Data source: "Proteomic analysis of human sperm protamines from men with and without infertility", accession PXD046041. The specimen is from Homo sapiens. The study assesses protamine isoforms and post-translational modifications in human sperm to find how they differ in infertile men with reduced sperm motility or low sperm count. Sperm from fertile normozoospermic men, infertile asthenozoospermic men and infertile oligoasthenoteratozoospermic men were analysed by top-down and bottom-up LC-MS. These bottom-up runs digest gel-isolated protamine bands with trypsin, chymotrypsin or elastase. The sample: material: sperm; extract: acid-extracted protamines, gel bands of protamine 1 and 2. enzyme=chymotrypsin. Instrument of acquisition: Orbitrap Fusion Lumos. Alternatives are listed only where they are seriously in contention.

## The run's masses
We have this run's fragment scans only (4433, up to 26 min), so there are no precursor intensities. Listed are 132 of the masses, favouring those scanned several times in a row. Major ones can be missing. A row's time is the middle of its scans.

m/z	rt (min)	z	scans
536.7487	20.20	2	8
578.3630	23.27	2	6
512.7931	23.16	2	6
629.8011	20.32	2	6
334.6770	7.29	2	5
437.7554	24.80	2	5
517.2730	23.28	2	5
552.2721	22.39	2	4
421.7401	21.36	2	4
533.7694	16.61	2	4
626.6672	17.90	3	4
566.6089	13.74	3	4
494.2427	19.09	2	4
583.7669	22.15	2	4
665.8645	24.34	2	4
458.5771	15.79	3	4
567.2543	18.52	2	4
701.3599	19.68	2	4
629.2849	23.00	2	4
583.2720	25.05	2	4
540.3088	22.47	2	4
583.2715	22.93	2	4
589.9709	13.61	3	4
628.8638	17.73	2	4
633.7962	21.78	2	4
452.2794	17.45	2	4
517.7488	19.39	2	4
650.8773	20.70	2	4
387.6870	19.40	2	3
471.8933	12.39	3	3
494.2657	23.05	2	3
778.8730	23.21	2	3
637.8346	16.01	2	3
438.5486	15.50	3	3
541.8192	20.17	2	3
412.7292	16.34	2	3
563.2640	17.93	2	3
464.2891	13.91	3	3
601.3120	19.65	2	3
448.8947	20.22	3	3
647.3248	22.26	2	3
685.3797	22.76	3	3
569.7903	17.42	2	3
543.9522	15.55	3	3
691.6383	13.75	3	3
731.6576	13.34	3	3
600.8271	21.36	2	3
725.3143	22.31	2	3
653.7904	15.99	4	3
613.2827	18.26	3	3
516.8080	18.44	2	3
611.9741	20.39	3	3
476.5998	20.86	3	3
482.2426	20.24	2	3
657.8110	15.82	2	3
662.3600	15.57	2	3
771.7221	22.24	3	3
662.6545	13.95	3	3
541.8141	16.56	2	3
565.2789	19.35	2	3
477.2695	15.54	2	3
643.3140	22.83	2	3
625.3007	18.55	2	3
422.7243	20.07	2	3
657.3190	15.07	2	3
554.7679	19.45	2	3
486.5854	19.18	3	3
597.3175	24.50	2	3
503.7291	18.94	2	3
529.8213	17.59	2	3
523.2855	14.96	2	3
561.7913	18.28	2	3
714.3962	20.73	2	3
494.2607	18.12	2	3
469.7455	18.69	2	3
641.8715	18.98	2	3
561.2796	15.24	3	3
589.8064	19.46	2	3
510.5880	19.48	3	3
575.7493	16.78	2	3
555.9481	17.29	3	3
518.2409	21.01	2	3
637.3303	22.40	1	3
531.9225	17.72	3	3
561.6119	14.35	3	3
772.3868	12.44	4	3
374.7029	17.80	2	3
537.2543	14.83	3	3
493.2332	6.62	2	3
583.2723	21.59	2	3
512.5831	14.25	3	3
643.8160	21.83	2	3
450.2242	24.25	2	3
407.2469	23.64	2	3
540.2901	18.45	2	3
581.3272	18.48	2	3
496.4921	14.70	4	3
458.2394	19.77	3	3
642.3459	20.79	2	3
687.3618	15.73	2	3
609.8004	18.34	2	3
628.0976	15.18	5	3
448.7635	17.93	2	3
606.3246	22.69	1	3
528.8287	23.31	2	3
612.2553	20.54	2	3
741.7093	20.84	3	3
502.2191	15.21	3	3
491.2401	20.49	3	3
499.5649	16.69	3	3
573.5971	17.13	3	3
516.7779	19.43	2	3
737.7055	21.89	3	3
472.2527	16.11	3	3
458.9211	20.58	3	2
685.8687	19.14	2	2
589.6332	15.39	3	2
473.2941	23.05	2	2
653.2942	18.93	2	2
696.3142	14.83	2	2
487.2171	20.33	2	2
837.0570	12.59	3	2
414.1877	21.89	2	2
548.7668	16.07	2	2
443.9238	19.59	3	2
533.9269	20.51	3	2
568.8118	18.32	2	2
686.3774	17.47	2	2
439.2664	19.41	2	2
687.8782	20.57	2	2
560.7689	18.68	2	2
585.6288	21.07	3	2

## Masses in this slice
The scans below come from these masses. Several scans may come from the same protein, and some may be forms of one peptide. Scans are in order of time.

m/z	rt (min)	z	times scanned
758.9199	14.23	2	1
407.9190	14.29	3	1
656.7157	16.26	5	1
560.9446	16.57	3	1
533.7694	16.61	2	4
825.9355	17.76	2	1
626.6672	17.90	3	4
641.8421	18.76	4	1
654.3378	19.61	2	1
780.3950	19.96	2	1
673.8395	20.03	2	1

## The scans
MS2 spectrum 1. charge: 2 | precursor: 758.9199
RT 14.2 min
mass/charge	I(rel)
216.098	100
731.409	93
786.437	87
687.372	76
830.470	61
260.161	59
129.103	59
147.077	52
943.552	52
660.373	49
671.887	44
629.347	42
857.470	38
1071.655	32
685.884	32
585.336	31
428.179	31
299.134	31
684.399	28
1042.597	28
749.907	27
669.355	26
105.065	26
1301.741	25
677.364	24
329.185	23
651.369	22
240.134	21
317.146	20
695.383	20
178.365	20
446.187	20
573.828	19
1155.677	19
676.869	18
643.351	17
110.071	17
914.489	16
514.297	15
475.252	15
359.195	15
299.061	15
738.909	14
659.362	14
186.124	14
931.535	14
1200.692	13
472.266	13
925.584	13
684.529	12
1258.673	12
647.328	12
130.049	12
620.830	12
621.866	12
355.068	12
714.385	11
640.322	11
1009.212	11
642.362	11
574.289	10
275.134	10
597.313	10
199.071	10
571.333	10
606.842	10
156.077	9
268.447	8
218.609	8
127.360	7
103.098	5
Likeliest peptide: SQTEKLVAGKSQIQ (prob. 99%)
Fragment annotation:
* 216.098 = b2
* 731.409 = y7
* 786.437 = b7
* 687.372 = b6
* 830.470 = y8
* 260.161 = y2
* 147.077 = y1
* 943.552 = y9
* 660.373 = y6
* 629.347 = b12^2+
* 857.470 = b8
* 1071.655 = y10
* 685.884 = b13^2+
* 585.336 = y5-H2O
* 428.179 = b4-H2O
* 299.134 = b3-H2O
* 1042.597 = b10
* 749.907 = p-H2O^2+
* 669.355 = b6-H2O
* 1301.741 = y12
* 677.364 = b13-NH3^2+
* 329.185 = int(SQI)
* 651.369 = y12^2+
* 317.146 = b3
* 446.187 = b4
* 676.869 = b13-H2O^2+
* 643.351 = y6-NH3
* 914.489 = b9
* 475.252 = y4
* 359.195 = int(TEK)
* 186.124 = int(GK)
* 1200.692 = y11
* 130.049 = y1-NH3
* 620.830 = b12-NH3^2+
* 714.385 = y7-NH3
* 642.362 = y6-H2O
* 574.289 = b5
* 199.071 = b2-NH3

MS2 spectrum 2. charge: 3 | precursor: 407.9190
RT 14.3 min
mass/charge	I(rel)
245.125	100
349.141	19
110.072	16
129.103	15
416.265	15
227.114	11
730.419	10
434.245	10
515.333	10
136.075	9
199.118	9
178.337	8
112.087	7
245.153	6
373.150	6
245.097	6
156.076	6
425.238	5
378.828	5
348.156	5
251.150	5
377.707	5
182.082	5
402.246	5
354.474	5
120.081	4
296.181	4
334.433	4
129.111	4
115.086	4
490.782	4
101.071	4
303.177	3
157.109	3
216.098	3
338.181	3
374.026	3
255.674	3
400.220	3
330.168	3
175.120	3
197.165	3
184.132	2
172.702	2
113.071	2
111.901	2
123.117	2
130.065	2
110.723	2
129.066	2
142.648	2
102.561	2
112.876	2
Likeliest peptide: KILHSQVAGRL (prob. 95%)
Fragment annotation:
* 110.072 = immonium H
* 416.265 = y4
* 730.419 = y7
* 434.245 = y8^2+
* 515.333 = y5
* 112.087 = immonium R-NH3
* 425.238 = y8-H2O^2+
* 402.246 = p-NH3^3+
* 490.782 = y9^2+
* 101.071 = immonium Q

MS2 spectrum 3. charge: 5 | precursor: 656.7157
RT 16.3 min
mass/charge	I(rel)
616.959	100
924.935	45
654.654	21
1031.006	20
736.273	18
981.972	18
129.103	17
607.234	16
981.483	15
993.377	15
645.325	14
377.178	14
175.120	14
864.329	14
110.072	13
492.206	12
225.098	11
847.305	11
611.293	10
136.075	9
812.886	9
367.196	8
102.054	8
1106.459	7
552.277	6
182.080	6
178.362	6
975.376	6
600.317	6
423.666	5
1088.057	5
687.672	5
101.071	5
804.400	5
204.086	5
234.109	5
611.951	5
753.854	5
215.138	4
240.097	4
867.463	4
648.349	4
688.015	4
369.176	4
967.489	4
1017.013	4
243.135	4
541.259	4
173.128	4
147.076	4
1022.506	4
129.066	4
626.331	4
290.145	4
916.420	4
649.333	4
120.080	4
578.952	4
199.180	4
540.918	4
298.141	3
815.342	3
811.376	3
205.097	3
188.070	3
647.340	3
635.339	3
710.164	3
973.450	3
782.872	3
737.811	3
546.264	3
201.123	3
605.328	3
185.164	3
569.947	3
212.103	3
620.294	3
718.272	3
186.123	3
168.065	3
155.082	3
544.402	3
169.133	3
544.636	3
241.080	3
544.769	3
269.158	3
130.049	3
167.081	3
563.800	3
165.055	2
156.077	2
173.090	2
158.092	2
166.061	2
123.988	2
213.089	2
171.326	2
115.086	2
Likeliest peptide: SHEQKGRHQHGSHGGLDIVIIEQEDDSDR (prob. 99%)
Fragment annotation:
* 616.959 = b17^3+
* 924.935 = b17^2+
* 654.654 = b18^3+
* 1031.006 = b19^2+
* 736.273 = y6
* 607.234 = y5
* 981.483 = b18^2+
* 993.377 = y8
* 377.178 = y3
* 175.120 = y1
* 864.329 = y7
* 110.072 = immonium H
* 492.206 = y4
* 225.098 = b2
* 847.305 = y7-NH3
* 102.054 = immonium E
* 1106.459 = y9
* 975.376 = y8-H2O
* 423.666 = y7-H2O^2+
* 687.672 = b19^3+
* 101.071 = immonium Q
* 753.854 = b13^2+
* 215.138 = int(IE-CO)
* 243.135 = int(IE)
* 1022.506 = b19-NH3^2+
* 290.145 = y2
* 916.420 = b17-NH3^2+
* 540.918 = b15^3+
* 718.272 = y6-H2O
* 186.123 = int(KG)
* 544.769 = b9^2+
* 158.092 = y1-NH3

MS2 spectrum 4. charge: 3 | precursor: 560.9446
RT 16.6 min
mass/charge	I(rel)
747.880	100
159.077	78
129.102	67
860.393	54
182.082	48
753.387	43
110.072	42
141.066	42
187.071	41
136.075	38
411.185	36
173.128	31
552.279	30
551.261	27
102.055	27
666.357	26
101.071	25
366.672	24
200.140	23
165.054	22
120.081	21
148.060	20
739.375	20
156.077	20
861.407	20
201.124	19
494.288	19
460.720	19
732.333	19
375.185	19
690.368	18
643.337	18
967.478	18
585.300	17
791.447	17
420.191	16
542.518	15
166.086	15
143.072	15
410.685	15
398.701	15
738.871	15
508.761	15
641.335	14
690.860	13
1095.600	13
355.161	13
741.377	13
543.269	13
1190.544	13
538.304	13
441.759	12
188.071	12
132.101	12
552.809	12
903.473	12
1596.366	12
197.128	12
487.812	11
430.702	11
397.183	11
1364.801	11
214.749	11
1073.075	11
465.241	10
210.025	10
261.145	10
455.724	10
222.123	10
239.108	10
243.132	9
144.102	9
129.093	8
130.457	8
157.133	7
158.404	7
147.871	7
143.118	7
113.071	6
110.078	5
Likeliest peptide: GEN[Deamidated]GVQKDVSQRSIY (prob. 85%); GENGVQ[Deamidated]KDVSQRSIY (prob. 5%)
Fragment annotation (first sequence):
* 747.880 = y13^2+
* 159.077 = a2
* 182.082 = y1
* 753.387 = y6
* 187.071 = b2
* 136.075 = immonium Y
* 102.055 = immonium E
* 666.357 = y5
* 101.071 = immonium Q
* 739.375 = y13-NH3^2+
* 690.368 = y12^2+
* 967.478 = y8
* 738.871 = y13-H2O^2+
* 741.377 = b14-H2O^2+
* 538.304 = y4
* 455.724 = b9-H2O^2+

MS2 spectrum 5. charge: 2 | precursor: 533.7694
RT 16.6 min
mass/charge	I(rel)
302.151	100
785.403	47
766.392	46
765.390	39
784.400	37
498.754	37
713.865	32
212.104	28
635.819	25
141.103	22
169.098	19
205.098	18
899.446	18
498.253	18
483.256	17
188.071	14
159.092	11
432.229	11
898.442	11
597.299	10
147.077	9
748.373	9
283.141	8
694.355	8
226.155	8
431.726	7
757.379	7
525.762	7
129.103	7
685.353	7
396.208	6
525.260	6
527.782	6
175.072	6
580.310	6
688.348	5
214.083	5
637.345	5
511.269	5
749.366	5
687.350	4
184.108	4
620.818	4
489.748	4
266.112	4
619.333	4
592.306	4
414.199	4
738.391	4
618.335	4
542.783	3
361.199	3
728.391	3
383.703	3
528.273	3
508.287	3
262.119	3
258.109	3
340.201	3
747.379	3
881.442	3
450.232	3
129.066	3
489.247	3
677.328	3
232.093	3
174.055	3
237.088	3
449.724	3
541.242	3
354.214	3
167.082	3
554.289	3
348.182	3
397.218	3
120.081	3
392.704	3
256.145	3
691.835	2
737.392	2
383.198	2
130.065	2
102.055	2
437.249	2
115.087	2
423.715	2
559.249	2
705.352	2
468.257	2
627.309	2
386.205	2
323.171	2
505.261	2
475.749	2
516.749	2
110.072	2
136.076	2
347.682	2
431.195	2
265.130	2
Likeliest peptide: APNPKQEPW (prob. 99%)
Fragment annotation:
* 302.151 = y2
* 766.392 = y6-H2O
* 765.390 = b7
* 784.400 = y6
* 212.104 = int(PN)
* 141.103 = a2
* 169.098 = b2
* 205.098 = y1
* 498.253 = y8^2+
* 483.256 = int(PKQE)
* 159.092 = immonium W
* 898.442 = y7
* 283.141 = b3
* 694.355 = int(PNPKQE)
* 226.155 = int(PK)
* 431.726 = b8^2+
* 525.762 = p-NH3^2+ iso1
* 525.260 = p-NH3^2+
* 580.310 = int(PKQEP)
* 687.350 = y5
* 184.108 = int(PN-CO)
* 266.112 = b3-NH3
* 618.335 = b6-H2O
* 383.703 = y6-H2O^2+
* 508.287 = b5
* 258.109 = int(QE)
* 340.201 = int(NPK)
* 747.379 = b7-H2O
* 489.247 = y8-H2O^2+
* 449.724 = y7^2+
* 541.242 = y4-H2O
* 354.214 = int(PKQ)
* 392.704 = y6^2+
* 737.392 = a7
* 383.198 = b7^2+
* 102.055 = immonium E
* 437.249 = int(PNPK)
* 559.249 = y4
* 468.257 = int(NPKQ)
* 386.205 = int(KQE)
* 431.195 = y3
* 265.130 = b3-H2O

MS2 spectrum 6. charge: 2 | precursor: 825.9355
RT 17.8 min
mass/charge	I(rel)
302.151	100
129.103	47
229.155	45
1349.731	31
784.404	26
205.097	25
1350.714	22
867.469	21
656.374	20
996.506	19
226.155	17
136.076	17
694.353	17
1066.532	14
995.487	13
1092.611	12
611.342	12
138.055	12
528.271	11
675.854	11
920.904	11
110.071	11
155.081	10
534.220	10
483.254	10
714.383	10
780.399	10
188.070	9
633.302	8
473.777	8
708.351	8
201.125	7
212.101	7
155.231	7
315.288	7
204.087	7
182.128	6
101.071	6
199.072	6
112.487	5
Relative to scan 5, this peptide measures about 584.33 Da heavier. Recurring here: scan 5's y1, y2 and y6. Moved by the same mass: scan 5's b3 to 867.469 (b8 here), b5 to 1092.611 (b10 here), b7 to 1349.731 (b12 here).
Likeliest peptide: KSQIQAPNPKQEPW (prob. 90%)
Fragment annotation:
* 302.151 = y2
* 1349.731 = b12
* 784.404 = y6
* 205.097 = y1
* 867.469 = b8
* 656.374 = b6
* 226.155 = int(PK)
* 694.353 = int(PNPKQE)
* 1066.532 = y9
* 995.487 = y8
* 1092.611 = b10
* 483.254 = int(PKQE)
* 101.071 = immonium Q

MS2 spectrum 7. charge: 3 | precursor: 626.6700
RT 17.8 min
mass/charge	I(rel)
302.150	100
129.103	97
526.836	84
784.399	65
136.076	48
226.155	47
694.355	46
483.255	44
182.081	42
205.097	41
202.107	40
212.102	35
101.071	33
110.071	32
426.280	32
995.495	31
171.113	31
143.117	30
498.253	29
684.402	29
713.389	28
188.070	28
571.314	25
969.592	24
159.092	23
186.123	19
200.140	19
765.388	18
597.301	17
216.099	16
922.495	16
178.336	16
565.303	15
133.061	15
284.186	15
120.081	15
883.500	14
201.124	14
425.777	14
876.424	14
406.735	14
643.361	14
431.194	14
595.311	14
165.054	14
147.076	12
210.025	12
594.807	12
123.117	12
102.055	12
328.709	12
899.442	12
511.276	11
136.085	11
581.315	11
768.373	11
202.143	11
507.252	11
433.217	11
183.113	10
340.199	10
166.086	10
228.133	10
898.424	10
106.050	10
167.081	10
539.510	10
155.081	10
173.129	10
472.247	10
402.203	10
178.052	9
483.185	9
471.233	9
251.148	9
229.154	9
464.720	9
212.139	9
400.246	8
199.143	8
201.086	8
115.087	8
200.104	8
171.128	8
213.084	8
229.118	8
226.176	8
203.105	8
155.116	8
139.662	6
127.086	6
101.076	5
Compared with scan 6, the neutral mass is about 227.13 Da heavier. Recurring here: that scan's y1, y2, y6 and y8. Shifted by that mass: scan 6's b6 to 883.500 (b9 here).
Likeliest peptide: VAGKSQIQAPNPKQEPW (prob. 99%)
Fragment annotation:
* 302.150 = y2
* 784.399 = y6
* 694.355 = int(PNPKQE)
* 483.255 = int(PKQE)
* 205.097 = y1
* 101.071 = immonium Q
* 995.495 = y8
* 171.113 = b2
* 143.117 = a2
* 498.253 = y8^2+
* 684.402 = b7
* 571.314 = b6
* 159.092 = immonium W
* 200.140 = a3
* 883.500 = b9
* 406.735 = b8^2+
* 431.194 = y3
* 102.055 = immonium E
* 340.199 = int(NPK)
* 228.133 = b3

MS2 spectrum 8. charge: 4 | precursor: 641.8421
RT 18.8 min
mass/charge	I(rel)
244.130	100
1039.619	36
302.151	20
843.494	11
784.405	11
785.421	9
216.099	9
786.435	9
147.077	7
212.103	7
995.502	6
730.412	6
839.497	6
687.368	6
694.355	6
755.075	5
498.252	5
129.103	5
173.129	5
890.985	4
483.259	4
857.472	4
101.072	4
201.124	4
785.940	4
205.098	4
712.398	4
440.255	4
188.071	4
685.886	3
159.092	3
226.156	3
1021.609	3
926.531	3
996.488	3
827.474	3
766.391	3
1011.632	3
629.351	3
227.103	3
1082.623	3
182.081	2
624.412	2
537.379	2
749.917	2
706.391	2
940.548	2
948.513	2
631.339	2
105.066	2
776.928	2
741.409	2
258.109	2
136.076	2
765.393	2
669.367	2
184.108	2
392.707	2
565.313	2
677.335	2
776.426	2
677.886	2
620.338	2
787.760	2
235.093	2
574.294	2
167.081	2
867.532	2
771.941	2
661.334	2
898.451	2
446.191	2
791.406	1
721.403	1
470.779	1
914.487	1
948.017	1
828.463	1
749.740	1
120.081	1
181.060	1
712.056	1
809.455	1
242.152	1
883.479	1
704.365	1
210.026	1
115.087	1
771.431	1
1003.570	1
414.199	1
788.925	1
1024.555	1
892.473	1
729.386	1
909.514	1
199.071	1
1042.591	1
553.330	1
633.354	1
Against scan 7, the neutral mass is about 686.35 Da heavier. Recurring here: scan 7's y1, y2, y6, y8 and y8^2+. Shifted by that mass, divided by the ion's charge: that scan's b2 to 857.472 (b8 here), b3 to 914.487 (b9 here), b8^2+ to 749.917 (b14^2+ here).
Likeliest peptide: SQTEKLVAGKSQIQAPNPKQEPW (prob. 99%)
Fragment annotation:
* 302.151 = y2
* 784.405 = y6
* 785.421 = b15^2+
* 216.099 = b2
* 786.435 = b7
* 995.502 = y8
* 687.368 = b6
* 694.355 = int(PNPKQE)
* 755.075 = b21^3+
* 498.252 = y8^2+
* 890.985 = b17^2+
* 483.259 = int(PKQE)
* 857.472 = b8
* 101.072 = immonium Q
* 205.098 = y1
* 685.886 = b13^2+
* 159.092 = immonium W
* 766.391 = y6-H2O
* 629.351 = b12^2+
* 749.917 = b14^2+
* 776.928 = b15-NH3^2+
* 741.409 = b14-NH3^2+
* 669.367 = b19^3+
* 392.707 = y6^2+
* 565.313 = b11^2+
* 776.426 = b15-H2O^2+
* 620.338 = b12-H2O^2+
* 574.294 = b5
* 898.451 = y7
* 446.191 = b4
* 914.487 = b9
* 712.056 = b20^3+
* 1003.570 = b19^2+
* 199.071 = b2-NH3
* 1042.591 = b10

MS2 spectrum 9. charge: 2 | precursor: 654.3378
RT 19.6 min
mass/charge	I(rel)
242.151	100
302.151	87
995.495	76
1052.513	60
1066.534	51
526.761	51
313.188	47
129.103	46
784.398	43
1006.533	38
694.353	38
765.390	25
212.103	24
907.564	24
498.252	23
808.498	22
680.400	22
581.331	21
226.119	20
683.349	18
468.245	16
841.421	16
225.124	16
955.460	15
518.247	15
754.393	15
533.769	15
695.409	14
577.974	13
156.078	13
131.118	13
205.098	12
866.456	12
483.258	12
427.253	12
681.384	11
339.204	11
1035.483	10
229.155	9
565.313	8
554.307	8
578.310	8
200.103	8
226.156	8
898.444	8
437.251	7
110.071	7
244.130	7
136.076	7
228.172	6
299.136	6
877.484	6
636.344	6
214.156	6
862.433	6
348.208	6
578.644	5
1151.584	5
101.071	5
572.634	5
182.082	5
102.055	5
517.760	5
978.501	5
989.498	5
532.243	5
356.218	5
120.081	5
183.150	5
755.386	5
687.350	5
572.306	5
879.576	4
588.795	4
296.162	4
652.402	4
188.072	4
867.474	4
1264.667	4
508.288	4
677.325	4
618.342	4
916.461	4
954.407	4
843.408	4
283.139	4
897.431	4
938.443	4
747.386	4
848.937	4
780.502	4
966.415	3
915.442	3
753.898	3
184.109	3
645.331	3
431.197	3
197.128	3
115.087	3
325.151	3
Compared with scan 5, this peptide measures about 241.14 Da heavier. Shared peaks include scan 5's y1, y2, y3, y5, y6, y7 and y8^2+. Moved by the same mass: that scan's b7 to 1006.533 (b9 here).
Likeliest peptide: IQAPNPKQEPW (prob. 99%)
Fragment annotation:
* 242.151 = b2
* 302.151 = y2
* 995.495 = y8
* 1066.534 = y9
* 313.188 = b3
* 784.398 = y6
* 1006.533 = b9
* 694.353 = int(PNPKQE)
* 498.252 = y8^2+
* 225.124 = b2-NH3
* 533.769 = y9^2+
* 205.098 = y1
* 483.258 = int(PKQE)
* 565.313 = int(PNPKQ)
* 898.444 = y7
* 437.251 = int(PNPK)
* 877.484 = b8
* 214.156 = a2
* 101.071 = immonium Q
* 102.055 = immonium E
* 989.498 = b9-NH3
* 687.350 = y5
* 588.795 = y10-H2O^2+
* 296.162 = b3-NH3
* 283.139 = int(APN)
* 645.331 = p-H2O^2+
* 431.197 = y3

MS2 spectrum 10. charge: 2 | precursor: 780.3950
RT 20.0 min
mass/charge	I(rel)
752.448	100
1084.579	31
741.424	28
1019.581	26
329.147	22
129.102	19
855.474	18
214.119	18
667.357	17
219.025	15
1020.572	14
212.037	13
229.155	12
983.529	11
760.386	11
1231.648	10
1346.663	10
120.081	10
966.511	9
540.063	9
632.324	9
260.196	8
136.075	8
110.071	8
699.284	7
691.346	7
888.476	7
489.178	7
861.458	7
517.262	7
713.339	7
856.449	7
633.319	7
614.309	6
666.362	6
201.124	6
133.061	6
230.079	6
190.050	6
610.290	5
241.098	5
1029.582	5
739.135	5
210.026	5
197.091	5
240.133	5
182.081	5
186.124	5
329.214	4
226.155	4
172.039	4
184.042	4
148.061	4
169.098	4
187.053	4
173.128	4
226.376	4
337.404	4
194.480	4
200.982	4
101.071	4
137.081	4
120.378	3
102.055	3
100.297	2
Likeliest peptide: VNDFTQNPRVQLE (prob. 99%)
Fragment annotation:
* 1084.579 = y9
* 741.424 = y6
* 329.147 = b3
* 855.474 = y7
* 214.119 = b2
* 983.529 = y8
* 1231.648 = y10
* 1346.663 = y11
* 120.081 = immonium F
* 966.511 = y8-NH3
* 197.091 = b2-NH3
* 186.124 = a2
* 148.061 = y1
* 101.071 = immonium Q
* 102.055 = immonium E

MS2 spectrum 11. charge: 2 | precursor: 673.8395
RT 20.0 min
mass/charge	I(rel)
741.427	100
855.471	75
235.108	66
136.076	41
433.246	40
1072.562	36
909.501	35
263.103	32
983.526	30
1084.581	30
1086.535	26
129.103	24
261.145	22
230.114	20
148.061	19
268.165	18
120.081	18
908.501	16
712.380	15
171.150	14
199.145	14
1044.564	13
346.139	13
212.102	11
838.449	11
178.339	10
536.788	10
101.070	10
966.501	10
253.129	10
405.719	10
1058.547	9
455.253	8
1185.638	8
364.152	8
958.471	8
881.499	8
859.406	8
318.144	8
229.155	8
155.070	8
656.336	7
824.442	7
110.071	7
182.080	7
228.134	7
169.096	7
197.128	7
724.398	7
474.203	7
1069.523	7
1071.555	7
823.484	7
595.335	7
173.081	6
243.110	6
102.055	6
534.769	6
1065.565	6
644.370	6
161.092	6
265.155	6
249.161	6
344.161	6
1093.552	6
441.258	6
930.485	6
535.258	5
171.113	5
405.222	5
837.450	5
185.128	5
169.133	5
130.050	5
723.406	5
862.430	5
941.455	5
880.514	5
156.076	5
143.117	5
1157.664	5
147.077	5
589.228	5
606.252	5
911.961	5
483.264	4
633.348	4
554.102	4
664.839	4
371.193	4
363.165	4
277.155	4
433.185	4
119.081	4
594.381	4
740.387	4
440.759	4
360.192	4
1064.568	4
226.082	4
Relative to scan 10, the neutral mass is about 213.11 Da lighter. Shared peaks include that scan's y1, y6, y7, y8 and y9.
Likeliest peptide: DFTQNPRVQLE (prob. 99%)
Fragment annotation:
* 741.427 = y6
* 855.471 = y7
* 235.108 = a2
* 263.103 = b2
* 983.526 = y8
* 1084.581 = y9
* 1086.535 = b9
* 261.145 = y2
* 230.114 = int(TQ)
* 148.061 = y1
* 120.081 = immonium F
* 346.139 = b3-H2O
* 212.102 = int(NP)
* 838.449 = y7-NH3
* 101.070 = immonium Q
* 966.501 = y8-NH3
* 364.152 = b3
* 958.471 = b8
* 859.406 = b7
* 228.134 = int(VQ)
* 724.398 = y6-NH3
* 474.203 = b4-H2O
* 243.110 = int(QN)
* 102.055 = immonium E
* 534.769 = b9-H2O^2+
* 644.370 = y5
* 930.485 = a8
* 535.258 = b9-NH3^2+
* 837.450 = y7-H2O
* 130.050 = y1-H2O
* 941.455 = b8-NH3
* 589.228 = b5-NH3
* 606.252 = b5
* 483.264 = y8-H2O^2+
* 664.839 = p-H2O^2+
* 371.193 = y3-H2O

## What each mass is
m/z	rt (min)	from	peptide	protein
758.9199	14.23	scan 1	SQTEKLVAGKSQIQ	SEMG1
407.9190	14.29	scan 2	KILHSQVAGRL	ROPN1 (or a close relative)
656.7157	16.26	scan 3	SHEQKGRHQHGSHGGLDIVIIEQEDDSDR	SEMG1
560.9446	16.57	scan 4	GEN[Deamidated]GVQKDVSQRSIY	SEMG1
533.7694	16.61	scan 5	APNPKQEPW	SEMG1
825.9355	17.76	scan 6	KSQIQAPNPKQEPW	SEMG1
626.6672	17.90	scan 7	VAGKSQIQAPNPKQEPW	SEMG1
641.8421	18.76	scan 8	SQTEKLVAGKSQIQAPNPKQEPW	SEMG1
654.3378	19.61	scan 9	IQAPNPKQEPW	SEMG1
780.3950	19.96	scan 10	VNDFTQNPRVQLE	ROPN1
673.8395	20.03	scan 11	DFTQNPRVQLE	ROPN1

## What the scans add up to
- Scans 1, 3, 4, 5, 6, 7, 8 and 9: 8 peptides of Semenogelin-1 (SEMG1, P04279). These scans cover residues 361-398 and 419-447 of its 462 residues.
- Scans 2, 10 and 11: 3 peptides of Ropporin-1A (ROPN1, Q9HAT0). These scans cover residues 73-83 and 200-212 of its 212 residues. 1 of the peptides could also come from a close relative.